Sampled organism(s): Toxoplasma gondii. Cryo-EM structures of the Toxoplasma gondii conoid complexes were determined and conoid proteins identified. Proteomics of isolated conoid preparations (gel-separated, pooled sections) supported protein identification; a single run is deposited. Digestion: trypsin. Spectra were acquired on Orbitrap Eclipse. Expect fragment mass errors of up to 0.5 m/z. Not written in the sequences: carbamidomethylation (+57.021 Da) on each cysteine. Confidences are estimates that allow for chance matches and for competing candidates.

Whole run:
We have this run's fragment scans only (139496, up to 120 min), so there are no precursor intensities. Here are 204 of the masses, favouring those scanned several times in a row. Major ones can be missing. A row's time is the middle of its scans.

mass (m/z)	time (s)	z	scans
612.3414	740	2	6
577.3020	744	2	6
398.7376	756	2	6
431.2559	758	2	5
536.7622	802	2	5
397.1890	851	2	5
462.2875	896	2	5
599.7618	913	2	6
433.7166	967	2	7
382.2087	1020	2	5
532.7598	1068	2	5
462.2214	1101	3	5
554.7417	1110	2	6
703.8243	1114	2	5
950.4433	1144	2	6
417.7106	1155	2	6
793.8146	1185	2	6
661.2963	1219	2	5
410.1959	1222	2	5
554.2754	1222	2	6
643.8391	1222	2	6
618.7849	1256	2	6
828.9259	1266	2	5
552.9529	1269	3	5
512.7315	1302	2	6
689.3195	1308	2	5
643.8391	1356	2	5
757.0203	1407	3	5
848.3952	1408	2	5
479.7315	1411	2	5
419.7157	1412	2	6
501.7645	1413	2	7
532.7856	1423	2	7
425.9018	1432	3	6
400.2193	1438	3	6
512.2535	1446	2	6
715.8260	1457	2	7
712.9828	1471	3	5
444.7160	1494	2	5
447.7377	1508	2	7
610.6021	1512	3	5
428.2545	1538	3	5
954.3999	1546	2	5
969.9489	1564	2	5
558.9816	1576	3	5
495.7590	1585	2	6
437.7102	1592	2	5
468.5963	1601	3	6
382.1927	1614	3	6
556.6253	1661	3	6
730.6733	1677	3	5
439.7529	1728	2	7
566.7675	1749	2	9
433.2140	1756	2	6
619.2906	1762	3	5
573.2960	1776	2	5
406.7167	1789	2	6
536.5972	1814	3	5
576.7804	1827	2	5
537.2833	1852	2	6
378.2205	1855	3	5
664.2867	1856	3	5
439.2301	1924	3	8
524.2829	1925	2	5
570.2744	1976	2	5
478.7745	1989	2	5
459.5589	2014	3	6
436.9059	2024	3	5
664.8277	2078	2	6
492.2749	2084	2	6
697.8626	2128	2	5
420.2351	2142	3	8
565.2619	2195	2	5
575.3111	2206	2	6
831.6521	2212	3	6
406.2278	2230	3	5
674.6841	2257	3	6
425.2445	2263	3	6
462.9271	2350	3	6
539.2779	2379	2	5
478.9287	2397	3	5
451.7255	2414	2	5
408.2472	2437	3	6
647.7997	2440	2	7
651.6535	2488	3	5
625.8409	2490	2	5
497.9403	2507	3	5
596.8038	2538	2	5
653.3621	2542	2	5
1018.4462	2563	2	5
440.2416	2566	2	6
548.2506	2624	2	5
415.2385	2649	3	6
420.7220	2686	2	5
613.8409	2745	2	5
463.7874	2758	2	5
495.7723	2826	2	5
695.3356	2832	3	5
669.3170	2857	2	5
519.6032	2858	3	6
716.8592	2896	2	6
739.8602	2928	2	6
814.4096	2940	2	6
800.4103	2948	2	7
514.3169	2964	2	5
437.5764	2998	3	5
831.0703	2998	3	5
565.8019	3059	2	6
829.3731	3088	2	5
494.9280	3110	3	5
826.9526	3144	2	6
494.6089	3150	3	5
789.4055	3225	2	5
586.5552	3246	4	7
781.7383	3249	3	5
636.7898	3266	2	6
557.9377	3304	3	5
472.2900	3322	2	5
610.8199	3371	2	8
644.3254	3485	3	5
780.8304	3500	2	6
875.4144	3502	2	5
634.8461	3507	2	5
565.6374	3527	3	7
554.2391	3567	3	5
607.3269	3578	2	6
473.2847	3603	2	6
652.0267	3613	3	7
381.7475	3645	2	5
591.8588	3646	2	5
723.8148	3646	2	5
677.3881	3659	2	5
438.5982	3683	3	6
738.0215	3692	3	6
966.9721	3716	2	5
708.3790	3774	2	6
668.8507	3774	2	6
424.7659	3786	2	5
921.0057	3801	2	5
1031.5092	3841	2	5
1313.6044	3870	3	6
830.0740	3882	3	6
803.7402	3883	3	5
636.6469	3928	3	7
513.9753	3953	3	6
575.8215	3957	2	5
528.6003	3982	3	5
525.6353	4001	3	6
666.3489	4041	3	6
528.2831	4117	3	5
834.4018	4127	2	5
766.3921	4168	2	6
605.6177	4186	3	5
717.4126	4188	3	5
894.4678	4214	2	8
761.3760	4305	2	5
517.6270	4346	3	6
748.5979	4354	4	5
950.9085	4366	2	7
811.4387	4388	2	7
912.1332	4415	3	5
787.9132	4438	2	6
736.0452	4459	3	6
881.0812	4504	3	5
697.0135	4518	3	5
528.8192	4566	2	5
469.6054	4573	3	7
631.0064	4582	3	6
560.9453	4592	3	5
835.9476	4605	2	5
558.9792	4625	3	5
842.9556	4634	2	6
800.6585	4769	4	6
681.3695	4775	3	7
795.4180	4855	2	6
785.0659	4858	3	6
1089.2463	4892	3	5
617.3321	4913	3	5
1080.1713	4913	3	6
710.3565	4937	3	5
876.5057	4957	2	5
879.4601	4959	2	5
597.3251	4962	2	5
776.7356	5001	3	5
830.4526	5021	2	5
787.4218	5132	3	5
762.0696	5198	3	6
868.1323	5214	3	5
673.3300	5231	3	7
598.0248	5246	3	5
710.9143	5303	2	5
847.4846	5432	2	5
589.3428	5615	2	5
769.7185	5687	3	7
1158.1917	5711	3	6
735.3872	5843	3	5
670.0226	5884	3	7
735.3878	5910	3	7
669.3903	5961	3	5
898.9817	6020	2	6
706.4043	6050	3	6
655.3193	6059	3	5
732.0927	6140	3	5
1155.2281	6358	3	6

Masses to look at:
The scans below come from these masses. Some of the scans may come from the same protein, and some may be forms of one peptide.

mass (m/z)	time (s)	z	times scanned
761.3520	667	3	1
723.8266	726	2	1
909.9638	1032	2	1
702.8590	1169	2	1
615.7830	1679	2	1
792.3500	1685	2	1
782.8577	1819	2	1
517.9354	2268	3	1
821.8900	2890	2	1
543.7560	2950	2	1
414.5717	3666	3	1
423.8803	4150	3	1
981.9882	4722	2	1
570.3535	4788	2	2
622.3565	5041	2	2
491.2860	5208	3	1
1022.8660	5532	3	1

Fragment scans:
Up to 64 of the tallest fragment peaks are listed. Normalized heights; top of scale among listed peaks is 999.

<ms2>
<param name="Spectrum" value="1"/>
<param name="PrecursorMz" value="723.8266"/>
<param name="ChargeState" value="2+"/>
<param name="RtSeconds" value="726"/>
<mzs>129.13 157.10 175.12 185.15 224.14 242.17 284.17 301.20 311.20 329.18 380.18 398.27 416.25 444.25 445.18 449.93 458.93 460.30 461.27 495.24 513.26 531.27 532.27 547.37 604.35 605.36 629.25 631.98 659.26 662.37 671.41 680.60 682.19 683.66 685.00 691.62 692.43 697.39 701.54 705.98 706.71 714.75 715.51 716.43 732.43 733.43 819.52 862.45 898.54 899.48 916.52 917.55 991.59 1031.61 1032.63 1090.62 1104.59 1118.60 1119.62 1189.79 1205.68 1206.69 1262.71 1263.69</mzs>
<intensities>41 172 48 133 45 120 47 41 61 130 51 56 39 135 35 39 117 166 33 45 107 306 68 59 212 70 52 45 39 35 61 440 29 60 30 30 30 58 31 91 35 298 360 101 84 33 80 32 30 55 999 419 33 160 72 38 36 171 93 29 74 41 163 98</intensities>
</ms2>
Sequence: SPGSSDPSQGSPTSR
How sure: strong
Other candidates: none
Ions assigned:
175.12: y1 +R
460.30: y4 +PTS
547.37: y5 +S
604.35: y6 +G
732.43: y7 +Q
819.52: y8 +S
916.52: y9 +P
458.93: y9(2+)
1031.61: y10 +D
1118.60: y11 +S
1205.68: y12 +S
1262.71: y13 +G
631.98: y13(2+)
680.60: y14(2+) +P
185.15: b2 +SP
242.17: b3 +G
329.18: b4 +S
416.25: b5 +S
531.27: b6 +D
898.54: y9-18
899.48: y9-17
224.14: b3-18
311.20: b4-18
398.27: b5-18
513.26: b6-18
697.39: b8-18
301.20: a4
157.10: a2 or y1-18
714.75: prec-18(2+)
461.27: y4 iso1
532.27: b6 iso1
605.36: y6 iso1
733.43: y7 iso1
917.55: y9 iso1
1032.63: y10 iso1
1119.62: y11 iso1
1206.69: y12 iso1
1263.69: y13 iso1

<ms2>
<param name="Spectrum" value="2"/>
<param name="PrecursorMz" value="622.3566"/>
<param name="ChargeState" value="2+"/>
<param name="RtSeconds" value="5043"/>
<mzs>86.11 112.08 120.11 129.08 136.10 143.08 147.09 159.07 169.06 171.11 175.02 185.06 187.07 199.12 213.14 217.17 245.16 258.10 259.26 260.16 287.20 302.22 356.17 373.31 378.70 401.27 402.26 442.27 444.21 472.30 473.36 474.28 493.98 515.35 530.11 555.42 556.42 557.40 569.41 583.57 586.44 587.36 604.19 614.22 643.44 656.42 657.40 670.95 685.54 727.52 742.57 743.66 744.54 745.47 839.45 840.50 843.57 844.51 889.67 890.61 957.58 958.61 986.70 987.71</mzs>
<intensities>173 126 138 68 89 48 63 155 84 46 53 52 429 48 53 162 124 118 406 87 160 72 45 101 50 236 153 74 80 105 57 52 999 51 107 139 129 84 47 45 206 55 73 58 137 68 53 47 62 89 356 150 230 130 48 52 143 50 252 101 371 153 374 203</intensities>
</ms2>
Sequence: DAAPFGVAIAALK
How sure: very strong
Other candidates: none
Protein: Uncharacterized protein (TGRH88_079550, A0A7J6K645)
Ions assigned:
147.09: y1 +K
515.35: y5
586.44: y6 +A
685.54: y7 +V
742.57: y8 +G
889.67: y9 +F
986.70: y10 +P
493.98: y10(2+)
187.07: b2 +DA
258.10: b3 +A
129.08: y1-18
569.41: y6-17
169.06: b2-18
159.07: a2
86.11: Imm-L/I
120.11: Imm-F
587.36: y6 iso1
743.66: y8 iso1
890.61: y9 iso1
987.71: y10 iso1

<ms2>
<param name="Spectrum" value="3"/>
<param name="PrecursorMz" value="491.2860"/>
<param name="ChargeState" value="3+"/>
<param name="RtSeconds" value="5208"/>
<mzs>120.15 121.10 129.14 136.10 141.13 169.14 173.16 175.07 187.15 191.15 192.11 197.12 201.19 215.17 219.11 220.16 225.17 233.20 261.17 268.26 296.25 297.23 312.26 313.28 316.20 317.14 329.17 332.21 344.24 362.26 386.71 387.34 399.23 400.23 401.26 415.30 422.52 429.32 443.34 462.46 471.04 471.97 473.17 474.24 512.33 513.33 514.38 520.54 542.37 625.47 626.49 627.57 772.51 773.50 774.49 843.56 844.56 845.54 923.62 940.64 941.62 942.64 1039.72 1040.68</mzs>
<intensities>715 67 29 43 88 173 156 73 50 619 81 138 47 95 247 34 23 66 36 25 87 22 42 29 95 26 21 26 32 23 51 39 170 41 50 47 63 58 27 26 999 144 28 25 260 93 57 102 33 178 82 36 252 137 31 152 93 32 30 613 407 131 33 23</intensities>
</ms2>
Sequence: AFLTVPAFLLSHR
How sure: very strong
Other candidates: none
Protein: Uncharacterized protein (TGRH88_079550, A0A7J6K645)
Ions assigned:
312.26: y2 +HR
399.23: y3 +S
512.33: y4 +L
625.47: y5 +L
772.51: y6 +F
386.71: y6(2+)
843.56: y7 +A
422.52: y7(2+)
940.64: y8 +P
471.04: y8(2+)
1039.72: y9 +V
520.54: y9(2+)
219.11: b2 +AF
332.21: b3 +L
201.19: b2-18
191.15: a2
120.15: Imm-F
400.23: y3 iso1
513.33: y4 iso1
626.49: y5 iso1
773.50: y6 iso1
844.56: y7 iso1
941.62: y8 iso1
1040.68: y9 iso1

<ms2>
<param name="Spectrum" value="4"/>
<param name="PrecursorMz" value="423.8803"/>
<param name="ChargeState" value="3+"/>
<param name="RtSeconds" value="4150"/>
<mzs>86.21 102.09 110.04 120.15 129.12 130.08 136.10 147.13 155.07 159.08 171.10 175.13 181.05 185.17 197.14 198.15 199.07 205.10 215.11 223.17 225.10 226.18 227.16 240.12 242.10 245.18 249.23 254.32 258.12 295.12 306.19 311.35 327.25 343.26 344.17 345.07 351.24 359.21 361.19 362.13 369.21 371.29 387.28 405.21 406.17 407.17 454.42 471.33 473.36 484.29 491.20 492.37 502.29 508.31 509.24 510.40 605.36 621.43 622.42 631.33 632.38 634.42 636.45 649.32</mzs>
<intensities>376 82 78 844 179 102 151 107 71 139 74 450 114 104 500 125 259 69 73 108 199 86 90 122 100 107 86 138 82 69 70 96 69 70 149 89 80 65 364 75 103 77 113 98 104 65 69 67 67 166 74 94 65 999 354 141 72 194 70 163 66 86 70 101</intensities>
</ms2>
Sequence: EKEDFLFWR
How sure: very strong
Other candidates: none
Protein: Uncharacterized protein (TGRH88_079550, A0A7J6K645)
Ions assigned:
175.13: y1 +R
361.19: y2 +W
508.31: y3 +F
621.43: y4 +L
311.35: y4(2+)
258.12: b2 +EK
387.28: b3 +E
502.29: b4 +D
649.32: b5 +F
343.26: y2-18
344.17: y2-17
369.21: b3-18
484.29: b4-18
631.33: b5-18
102.09: a1
359.21: a3
86.21: Imm-L/I
120.15: Imm-F
159.08: Imm-W
362.13: y2 iso1
509.24: y3 iso1
622.42: y4 iso1
632.38: b5-18 iso1

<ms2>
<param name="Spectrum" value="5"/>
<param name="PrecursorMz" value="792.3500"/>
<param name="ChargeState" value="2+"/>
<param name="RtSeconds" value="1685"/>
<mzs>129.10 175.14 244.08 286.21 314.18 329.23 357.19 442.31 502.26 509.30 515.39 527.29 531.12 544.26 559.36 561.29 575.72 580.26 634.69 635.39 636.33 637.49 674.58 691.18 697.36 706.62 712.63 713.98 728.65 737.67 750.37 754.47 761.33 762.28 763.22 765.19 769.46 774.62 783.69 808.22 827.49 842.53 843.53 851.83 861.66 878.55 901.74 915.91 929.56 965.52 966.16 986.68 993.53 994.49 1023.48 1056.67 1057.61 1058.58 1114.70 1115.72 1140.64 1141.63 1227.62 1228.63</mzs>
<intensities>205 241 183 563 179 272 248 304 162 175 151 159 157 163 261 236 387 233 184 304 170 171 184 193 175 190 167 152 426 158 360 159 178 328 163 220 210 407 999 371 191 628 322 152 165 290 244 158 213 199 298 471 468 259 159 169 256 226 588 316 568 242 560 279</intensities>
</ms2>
Sequence: LGDASFDQDSSQASR
How sure: very strong
Other candidates: none
Protein: Phosphatidylinositol-specific phospholipase C X domain-containing protein (TGME49_315080, S8GBS0)
Ions assigned:
175.14: y1 +R
635.39: y6
750.37: y7 +D
878.55: y8 +Q
993.53: y9 +D
1140.64: y10 +F
1227.62: y11 +S
286.21: b3 +LGD
357.19: b4 +A
329.23: a4
783.69: prec-18(2+)
994.49: y9 iso1
1141.63: y10 iso1
1228.63: y11 iso1

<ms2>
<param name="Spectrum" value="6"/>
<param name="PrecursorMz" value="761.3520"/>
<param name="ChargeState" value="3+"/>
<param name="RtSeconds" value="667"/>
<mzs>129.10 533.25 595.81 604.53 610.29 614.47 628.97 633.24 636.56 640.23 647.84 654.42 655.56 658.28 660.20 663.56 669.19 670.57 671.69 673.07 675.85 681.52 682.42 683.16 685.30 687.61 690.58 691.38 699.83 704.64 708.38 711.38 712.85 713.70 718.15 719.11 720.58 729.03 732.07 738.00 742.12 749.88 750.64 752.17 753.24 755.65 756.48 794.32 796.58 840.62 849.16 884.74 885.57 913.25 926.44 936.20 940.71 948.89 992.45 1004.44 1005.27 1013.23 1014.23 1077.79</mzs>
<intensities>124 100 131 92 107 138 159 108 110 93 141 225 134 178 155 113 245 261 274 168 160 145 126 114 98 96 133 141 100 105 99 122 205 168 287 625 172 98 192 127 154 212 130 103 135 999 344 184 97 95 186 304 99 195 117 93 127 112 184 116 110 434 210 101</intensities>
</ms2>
Sequence: AGGNSQASQHHGSHSASPQPSPR
How sure: strong
Other candidates: none
Protein: Phosphatidylinositol-specific phospholipase C X domain-containing protein (TGME49_315080, S8GBS0)
Ions assigned:
681.52: y6
926.44: y9 +SAS
604.53: y12(2+) +GSH
673.07: y13(2+) +H
849.16: y16(2+) +SQH
884.74: y17(2+) +A
992.45: y19(2+) +SQ
1077.79: y21(2+) +GN
719.11: y21(3+)
129.10: b2 +AG
610.29: b13(2+)
755.65: prec-18(3+)

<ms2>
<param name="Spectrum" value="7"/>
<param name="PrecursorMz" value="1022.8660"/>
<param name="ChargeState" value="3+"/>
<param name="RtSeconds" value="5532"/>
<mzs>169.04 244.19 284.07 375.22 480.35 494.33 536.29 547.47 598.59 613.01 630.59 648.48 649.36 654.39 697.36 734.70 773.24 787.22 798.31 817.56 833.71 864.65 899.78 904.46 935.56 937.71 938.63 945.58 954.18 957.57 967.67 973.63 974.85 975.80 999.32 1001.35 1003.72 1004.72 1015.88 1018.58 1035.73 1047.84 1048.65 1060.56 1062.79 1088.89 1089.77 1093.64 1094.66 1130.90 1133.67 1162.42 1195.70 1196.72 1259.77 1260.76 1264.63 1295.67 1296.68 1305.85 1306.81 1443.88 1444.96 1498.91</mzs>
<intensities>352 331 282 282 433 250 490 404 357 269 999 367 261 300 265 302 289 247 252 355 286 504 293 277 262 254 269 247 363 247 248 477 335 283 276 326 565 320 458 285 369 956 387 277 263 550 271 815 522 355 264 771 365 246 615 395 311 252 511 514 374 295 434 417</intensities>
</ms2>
Sequence: LGLPVPADPLPPPDEPTTPQVQM(+15.99)VDSALR
How sure: strong
Other candidates: none
Protein: P-type phospholipid transporter (TGME49_247690, A0A125YTQ9)
Ions assigned:
935.56: y8
1259.77: y11 +PQV
999.32: y18(2+)
1047.84: y19(2+) +P
480.35: b5
648.48: b7 +PA
973.63: b10 +DPL
904.46: b18(2+)
1130.90: b22(2+)
945.58: a10
1260.76: y11 iso1

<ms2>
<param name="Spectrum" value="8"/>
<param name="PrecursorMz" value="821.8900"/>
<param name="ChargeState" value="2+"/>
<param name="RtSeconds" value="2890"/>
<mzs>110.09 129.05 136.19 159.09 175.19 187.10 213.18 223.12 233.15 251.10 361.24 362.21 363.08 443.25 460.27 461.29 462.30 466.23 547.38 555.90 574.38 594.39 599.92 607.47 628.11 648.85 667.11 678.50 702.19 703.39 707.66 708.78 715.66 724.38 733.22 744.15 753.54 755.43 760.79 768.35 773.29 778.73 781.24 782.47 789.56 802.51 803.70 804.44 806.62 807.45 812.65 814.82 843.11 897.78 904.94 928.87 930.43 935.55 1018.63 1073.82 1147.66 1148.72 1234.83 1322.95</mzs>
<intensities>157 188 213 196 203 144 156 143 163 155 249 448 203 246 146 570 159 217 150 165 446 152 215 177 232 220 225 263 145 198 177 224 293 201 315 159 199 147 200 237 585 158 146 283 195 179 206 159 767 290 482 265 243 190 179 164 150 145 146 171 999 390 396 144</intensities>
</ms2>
Sequence: YSASSPDEGALVYGAR
How sure: very strong
Other candidates: none
Protein: P-type phospholipid transporter (TGME49_247690, A0A125YTQ9)
Ions assigned:
175.19: y1 +R
466.23: y4 +YGA
678.50: y6 +LV
806.62: y8 +GA
935.55: y9 +E
1147.66: y11 +PD
574.38: y11(2+)
1234.83: y12 +S
251.10: b2 +YS
547.38: y5-18
789.56: y8-17
233.15: b2-18
223.12: a2
812.65: prec-18(2+)
807.45: y8 iso1
1148.72: y11 iso1

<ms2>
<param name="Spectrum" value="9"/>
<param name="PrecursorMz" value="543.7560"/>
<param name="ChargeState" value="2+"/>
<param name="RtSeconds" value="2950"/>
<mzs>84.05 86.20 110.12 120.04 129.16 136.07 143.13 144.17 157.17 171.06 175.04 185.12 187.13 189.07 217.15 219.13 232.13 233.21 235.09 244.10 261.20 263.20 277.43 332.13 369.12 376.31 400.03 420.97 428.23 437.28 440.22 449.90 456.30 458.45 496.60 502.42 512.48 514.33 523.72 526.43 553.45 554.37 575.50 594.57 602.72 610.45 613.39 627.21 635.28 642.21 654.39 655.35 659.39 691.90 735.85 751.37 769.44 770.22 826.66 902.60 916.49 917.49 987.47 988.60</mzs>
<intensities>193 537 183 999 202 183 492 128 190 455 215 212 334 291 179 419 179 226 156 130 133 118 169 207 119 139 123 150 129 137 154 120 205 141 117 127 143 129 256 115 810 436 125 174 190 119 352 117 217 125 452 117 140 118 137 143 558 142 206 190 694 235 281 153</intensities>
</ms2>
Sequence: VAFDTFACR
How sure: very strong
Other candidates: none
Protein: Uncharacterized protein (TGRH88_079550, A0A7J6K645)
Ions assigned:
553.45: y4
277.43: y4(2+)
654.39: y5 +T
769.44: y6 +D
916.49: y7 +F
987.47: y8 +A
171.06: b2 +VA
157.17: y1-18
751.37: y6-18
143.13: a2
120.04: Imm-F
655.35: y5 iso1
917.49: y7 iso1
988.60: y8 iso1

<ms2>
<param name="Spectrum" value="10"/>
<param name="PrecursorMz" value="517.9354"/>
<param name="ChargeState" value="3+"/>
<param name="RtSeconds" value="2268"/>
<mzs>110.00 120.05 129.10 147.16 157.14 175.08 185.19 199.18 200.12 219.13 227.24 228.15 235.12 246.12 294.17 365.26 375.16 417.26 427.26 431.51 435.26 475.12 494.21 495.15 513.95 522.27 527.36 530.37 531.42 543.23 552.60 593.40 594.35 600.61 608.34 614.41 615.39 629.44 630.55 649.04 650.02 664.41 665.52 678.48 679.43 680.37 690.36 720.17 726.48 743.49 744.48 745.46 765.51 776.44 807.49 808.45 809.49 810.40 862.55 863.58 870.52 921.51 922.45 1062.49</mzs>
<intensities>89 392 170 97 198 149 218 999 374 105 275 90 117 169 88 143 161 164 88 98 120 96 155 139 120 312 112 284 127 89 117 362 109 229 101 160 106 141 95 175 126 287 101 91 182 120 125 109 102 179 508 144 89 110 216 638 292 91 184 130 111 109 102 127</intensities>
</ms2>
Sequence: LAAPHAEPTAAFEAR
How sure: very strong
Other candidates: none
Protein: Uncharacterized protein (TGRH88_079550, A0A7J6K645)
Ions assigned:
175.08: y1 +R
246.12: y2 +A
375.16: y3 +E
522.27: y4 +F
593.40: y5 +A
664.41: y6 +A
765.51: y7 +T
862.55: y8 +P
1062.49: y10 +AE
600.61: y11(2+) +H
649.04: y12(2+) +P
720.17: y14(2+) +AA
185.19: b2 +LA
690.36: b7
157.14: a2 or y1-18
110.00: Imm-H
120.05: Imm-F
594.35: y5 iso1
665.52: y6 iso1
863.58: y8 iso1

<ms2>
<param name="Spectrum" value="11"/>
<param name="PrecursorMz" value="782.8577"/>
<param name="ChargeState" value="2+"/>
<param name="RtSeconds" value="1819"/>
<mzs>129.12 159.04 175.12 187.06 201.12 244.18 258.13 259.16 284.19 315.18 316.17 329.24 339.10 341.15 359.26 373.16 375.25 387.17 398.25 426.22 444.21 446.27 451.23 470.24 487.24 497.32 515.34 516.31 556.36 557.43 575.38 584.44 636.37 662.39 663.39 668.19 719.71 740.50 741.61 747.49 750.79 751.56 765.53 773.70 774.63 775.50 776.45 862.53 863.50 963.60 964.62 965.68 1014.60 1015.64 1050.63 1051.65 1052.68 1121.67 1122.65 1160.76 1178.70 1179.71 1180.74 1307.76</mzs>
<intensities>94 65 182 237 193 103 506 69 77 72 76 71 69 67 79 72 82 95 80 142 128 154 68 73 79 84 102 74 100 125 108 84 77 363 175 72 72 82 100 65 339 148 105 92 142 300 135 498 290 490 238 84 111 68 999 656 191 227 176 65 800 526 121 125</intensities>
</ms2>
Sequence: ADAEGASTSLSEAAER
How sure: very strong
Other candidates: none
Protein: COX19 cytochrome c oxidase assembly family protein (TGME49_254260, S8FDH3)
Ions assigned:
175.12: y1 +R
375.25: y3 +AE
446.27: y4 +A
575.38: y5 +E
662.39: y6 +S
775.50: y7 +L
862.53: y8 +S
963.60: y9 +T
1050.63: y10 +S
1121.67: y11 +A
1178.70: y12 +G
1307.76: y13 +E
747.49: y15(2+) +DA
187.06: b2 +AD
258.13: b3 +A
387.17: b4 +E
444.21: b5 +G
515.34: b6 +A
557.43: y5-18
1160.76: y12-18
426.22: b5-18
497.32: b6-18
584.44: b7-18
159.04: a2
359.26: a4
487.24: a6
663.39: y6 iso1
776.45: y7 iso1
863.50: y8 iso1
964.62: y9 iso1
1051.65: y10 iso1
1122.65: y11 iso1
1179.71: y12 iso1

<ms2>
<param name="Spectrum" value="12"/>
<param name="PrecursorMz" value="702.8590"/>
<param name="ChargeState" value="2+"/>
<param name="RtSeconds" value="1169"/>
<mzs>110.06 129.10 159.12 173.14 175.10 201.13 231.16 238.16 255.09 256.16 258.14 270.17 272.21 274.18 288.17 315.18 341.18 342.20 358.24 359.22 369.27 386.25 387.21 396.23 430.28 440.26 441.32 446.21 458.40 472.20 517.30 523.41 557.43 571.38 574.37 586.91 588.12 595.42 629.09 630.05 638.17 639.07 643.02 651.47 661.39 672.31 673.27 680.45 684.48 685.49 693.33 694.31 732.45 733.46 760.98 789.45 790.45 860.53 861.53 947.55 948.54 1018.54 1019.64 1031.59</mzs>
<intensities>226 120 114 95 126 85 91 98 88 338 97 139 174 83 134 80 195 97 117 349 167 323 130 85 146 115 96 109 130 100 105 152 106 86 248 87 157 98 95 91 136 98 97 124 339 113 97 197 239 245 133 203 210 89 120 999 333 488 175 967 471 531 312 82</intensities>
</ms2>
Sequence: VSSLASAGASGASSPR
How sure: very strong
Other candidates: none
Protein: Uncharacterized protein (TGRH88_079550, A0A7J6K645)
Ions assigned:
175.10: y1 +R
272.21: y2 +P
359.22: y3 +S
446.21: y4 +S
517.30: y5 +A
574.37: y6 +G
661.39: y7 +S
732.45: y8 +A
789.45: y9 +G
860.53: y10 +A
947.55: y11 +S
1018.54: y12 +A
274.18: b3 +VSS
458.40: b5 +LA
256.16: b3-18
369.27: b4-18
440.26: b5-18
159.12: a2
430.28: a5
733.46: y8 iso1
790.45: y9 iso1
861.53: y10 iso1
948.54: y11 iso1
1019.64: y12 iso1

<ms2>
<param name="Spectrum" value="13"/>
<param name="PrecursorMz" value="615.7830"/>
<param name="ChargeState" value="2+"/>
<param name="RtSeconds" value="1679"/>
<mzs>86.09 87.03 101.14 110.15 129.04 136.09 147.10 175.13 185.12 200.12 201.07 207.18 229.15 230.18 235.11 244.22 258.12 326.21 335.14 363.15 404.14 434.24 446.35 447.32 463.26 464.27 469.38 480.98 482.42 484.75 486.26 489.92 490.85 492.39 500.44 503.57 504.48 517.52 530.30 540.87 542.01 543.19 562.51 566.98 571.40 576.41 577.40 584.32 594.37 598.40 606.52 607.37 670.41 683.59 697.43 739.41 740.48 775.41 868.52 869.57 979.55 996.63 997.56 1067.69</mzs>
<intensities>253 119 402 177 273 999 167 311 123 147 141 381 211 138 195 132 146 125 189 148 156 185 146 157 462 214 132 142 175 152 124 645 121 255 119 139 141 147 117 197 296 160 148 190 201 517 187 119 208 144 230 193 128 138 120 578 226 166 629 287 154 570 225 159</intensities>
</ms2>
Sequence: YAQEYLQCR
How sure: very strong
Other candidates: none
Protein: COX19 cytochrome c oxidase assembly family protein (TGME49_254260, S8FDH3)
Ions assigned:
175.13: y1 +R
335.14: y2 +C
463.26: y3 +Q
576.41: y4 +L
739.41: y5 +Y
868.52: y6 +E
996.63: y7 +Q
1067.69: y8 +A
235.11: b2 +YA
363.15: b3 +Q
492.39: b4 +E
446.35: y3-17
979.55: y7-17
489.92: y7-18(2+)
207.18: a2
86.09: Imm-L/I
577.40: y4 iso1
740.48: y5 iso1
869.57: y6 iso1
997.56: y7 iso1

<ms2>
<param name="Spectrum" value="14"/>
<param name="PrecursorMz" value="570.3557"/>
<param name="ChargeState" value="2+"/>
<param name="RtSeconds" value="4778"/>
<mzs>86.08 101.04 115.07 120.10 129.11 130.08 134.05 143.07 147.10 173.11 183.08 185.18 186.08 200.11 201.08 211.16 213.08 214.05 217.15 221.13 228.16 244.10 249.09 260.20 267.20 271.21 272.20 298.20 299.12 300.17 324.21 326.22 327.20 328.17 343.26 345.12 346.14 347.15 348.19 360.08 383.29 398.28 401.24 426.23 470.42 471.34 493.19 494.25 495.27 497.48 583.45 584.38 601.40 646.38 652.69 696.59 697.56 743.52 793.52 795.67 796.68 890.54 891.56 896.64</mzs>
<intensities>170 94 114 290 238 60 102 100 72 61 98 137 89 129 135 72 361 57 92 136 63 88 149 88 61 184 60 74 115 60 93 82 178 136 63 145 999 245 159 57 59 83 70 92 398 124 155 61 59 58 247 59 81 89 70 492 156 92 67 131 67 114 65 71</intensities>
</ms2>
Sequence: GADTVILPLLK
How sure: very strong
Other candidates: none
Protein: P-type phospholipid transporter (TGME49_247690, A0A125YTQ9)
Ions assigned:
147.10: y1 +K
260.20: y2 +L
470.42: y4 +PL
583.45: y5 +L
696.59: y6 +I
795.67: y7 +V
896.64: y8 +T
129.11: b2 +GA
244.10: b3 +D
345.12: b4 +T
327.20: b4-18
426.23: b5-18
101.04: a2
86.08: Imm-L/I
471.34: y4 iso1
584.38: y5 iso1
697.56: y6 iso1
796.68: y7 iso1

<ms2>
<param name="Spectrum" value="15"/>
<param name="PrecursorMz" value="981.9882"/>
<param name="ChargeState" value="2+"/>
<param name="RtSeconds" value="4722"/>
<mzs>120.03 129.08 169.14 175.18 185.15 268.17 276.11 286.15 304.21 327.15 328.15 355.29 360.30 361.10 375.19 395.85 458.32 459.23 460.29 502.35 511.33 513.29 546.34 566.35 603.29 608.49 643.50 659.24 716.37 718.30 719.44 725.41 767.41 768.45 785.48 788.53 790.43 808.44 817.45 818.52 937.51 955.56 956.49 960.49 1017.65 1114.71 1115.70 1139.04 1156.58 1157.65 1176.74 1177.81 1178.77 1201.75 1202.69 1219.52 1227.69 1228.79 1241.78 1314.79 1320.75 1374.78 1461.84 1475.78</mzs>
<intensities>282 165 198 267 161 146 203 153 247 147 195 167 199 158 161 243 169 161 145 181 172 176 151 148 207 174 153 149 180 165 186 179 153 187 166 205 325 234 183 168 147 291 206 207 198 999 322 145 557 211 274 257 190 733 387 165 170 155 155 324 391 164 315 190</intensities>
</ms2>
Sequence: SPTSEFLSPSLTLSPDER
How sure: very strong
Other candidates: none
Protein: Phosphatidylinositol-specific phospholipase C X domain-containing protein (TGME49_315080, S8GBS0)
Ions assigned:
175.18: y1 +R
304.21: y2 +E
603.29: y5 +SPD
716.37: y6 +L
817.45: y7 +T
1017.65: y9 +SL
1114.71: y10 +P
1201.75: y11 +S
1314.79: y12 +L
1461.84: y13 +F
185.15: b2 +SP
286.15: b3 +T
502.35: b5 +SE
268.17: b3-18
355.29: b4-18
120.03: Imm-F
1115.70: y10 iso1
1202.69: y11 iso1

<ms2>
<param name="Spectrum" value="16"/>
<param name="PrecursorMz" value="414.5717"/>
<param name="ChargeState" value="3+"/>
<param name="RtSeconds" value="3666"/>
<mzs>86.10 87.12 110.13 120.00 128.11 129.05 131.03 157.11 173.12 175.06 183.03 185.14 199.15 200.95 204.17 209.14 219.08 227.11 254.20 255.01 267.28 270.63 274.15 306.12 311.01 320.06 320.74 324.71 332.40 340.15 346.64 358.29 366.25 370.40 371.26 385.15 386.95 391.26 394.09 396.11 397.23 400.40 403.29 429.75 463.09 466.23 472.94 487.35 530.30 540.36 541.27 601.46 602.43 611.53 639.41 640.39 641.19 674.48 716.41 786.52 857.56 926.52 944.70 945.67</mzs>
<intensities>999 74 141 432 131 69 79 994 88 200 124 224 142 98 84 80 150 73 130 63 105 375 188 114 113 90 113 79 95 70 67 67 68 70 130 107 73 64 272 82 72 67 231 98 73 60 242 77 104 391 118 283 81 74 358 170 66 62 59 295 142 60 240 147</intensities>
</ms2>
Sequence: ALLSAFVHEVR
How sure: very strong
Other candidates: none
Protein: Uncharacterized protein (TGRH88_079550, A0A7J6K645)
Ions assigned:
175.06: y1 +R
274.15: y2 +V
403.29: y3 +E
540.36: y4 +H
270.63: y4(2+)
639.41: y5 +V
786.52: y6 +F
394.09: y6(2+)
857.56: y7 +A
472.94: y8(2+) +S
185.14: b2 +AL
926.52: y8-18
157.11: a2 or y1-18
86.10: Imm-L/I
110.13: Imm-H
120.00: Imm-F
541.27: y4 iso1
640.39: y5 iso1

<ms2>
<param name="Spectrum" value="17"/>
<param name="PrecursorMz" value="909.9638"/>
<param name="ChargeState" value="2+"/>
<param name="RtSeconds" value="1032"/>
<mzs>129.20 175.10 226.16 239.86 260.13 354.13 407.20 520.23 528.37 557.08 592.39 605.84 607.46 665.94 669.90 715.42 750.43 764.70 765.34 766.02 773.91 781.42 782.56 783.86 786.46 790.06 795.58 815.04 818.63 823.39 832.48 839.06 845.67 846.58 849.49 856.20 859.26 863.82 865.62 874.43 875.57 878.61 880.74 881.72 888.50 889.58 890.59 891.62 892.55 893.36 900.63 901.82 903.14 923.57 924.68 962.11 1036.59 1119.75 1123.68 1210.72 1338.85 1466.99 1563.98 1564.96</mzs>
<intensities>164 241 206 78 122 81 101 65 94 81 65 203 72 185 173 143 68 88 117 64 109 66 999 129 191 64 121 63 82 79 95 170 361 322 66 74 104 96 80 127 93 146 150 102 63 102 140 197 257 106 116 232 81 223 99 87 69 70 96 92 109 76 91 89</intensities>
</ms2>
Sequence: AALPQQSSLHASASAHSR
How sure: very strong
Other candidates: none
Protein: Uncharacterized protein (TGRH88_079550, A0A7J6K645)
Ions assigned:
175.10: y1 +R
715.42: y7
786.46: y8 +A
923.57: y9 +H
1036.59: y10 +L
1123.68: y11 +S
1210.72: y12 +S
605.84: y12(2+)
1338.85: y13 +Q
669.90: y13(2+)
1466.99: y14 +Q
1563.98: y15 +P
782.56: y15(2+)
839.06: y16(2+) +L
874.43: y17(2+) +A
865.62: y17-18(2+)
592.39: b6-17
765.34: b8-18
878.61: b9-18
924.68: y9 iso1
1564.96: y15 iso1

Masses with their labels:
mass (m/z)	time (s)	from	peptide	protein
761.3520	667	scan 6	AGGNSQASQHHGSHSASPQPSPR	Phosphatidylinositol-specific phospholipase C X domain-containing protein (S8GBS0)
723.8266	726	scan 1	SPGSSDPSQGSPTSR	-
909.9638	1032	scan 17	AALPQQSSLHASASAHSR	Uncharacterized protein (A0A7J6K645)
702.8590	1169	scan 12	VSSLASAGASGASSPR	Uncharacterized protein (A0A7J6K645)
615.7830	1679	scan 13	YAQEYLQCR	COX19 cytochrome c oxidase assembly family protein (S8FDH3)
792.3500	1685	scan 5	LGDASFDQDSSQASR	Phosphatidylinositol-specific phospholipase C X domain-containing protein (S8GBS0)
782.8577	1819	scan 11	ADAEGASTSLSEAAER	COX19 cytochrome c oxidase assembly family protein (S8FDH3)
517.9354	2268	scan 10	LAAPHAEPTAAFEAR	Uncharacterized protein (A0A7J6K645)
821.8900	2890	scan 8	YSASSPDEGALVYGAR	P-type phospholipid transporter (A0A125YTQ9)
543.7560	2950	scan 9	VAFDTFACR	Uncharacterized protein (A0A7J6K645)
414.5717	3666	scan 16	ALLSAFVHEVR	Uncharacterized protein (A0A7J6K645)
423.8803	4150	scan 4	EKEDFLFWR	Uncharacterized protein (A0A7J6K645)
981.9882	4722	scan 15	SPTSEFLSPSLTLSPDER	Phosphatidylinositol-specific phospholipase C X domain-containing protein (S8GBS0)
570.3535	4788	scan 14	GADTVILPLLK	P-type phospholipid transporter (A0A125YTQ9)
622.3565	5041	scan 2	DAAPFGVAIAALK	Uncharacterized protein (A0A7J6K645)
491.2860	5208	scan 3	AFLTVPAFLLSHR	Uncharacterized protein (A0A7J6K645)
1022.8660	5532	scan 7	LGLPVPADPLPPPDEPTTPQVQM(+15.99)VDSALR	P-type phospholipid transporter (A0A125YTQ9)

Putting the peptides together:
- Scans 2, 3, 4, 9, 10, 12, 16 and 17: 8 peptides of Uncharacterized protein (TGRH88_079550, A0A7J6K645). These scans cover residues 4043-4055, 4210-4238, 4242-4272, 4414-4426, 4484-4492 and 4557-4565 of its 4617 residues.
- Scans 5, 6 and 15: 3 peptides of Phosphatidylinositol-specific phospholipase C X domain-containing protein (TGME49_315080, S8GBS0). These scans cover residues 878-892, 1184-1206 and 1241-1258 of its 1521 residues.
- Scans 7, 8 and 14: 3 peptides of P-type phospholipid transporter (TGME49_247690, A0A125YTQ9). These scans cover residues 921-949, 988-1003 and 1074-1084 of its 1871 residues.
- Scans 11 and 13: 2 peptides of COX19 cytochrome c oxidase assembly family protein (TGME49_254260, S8FDH3). These scans cover residues 50-65 and 75-83 of its 256 residues.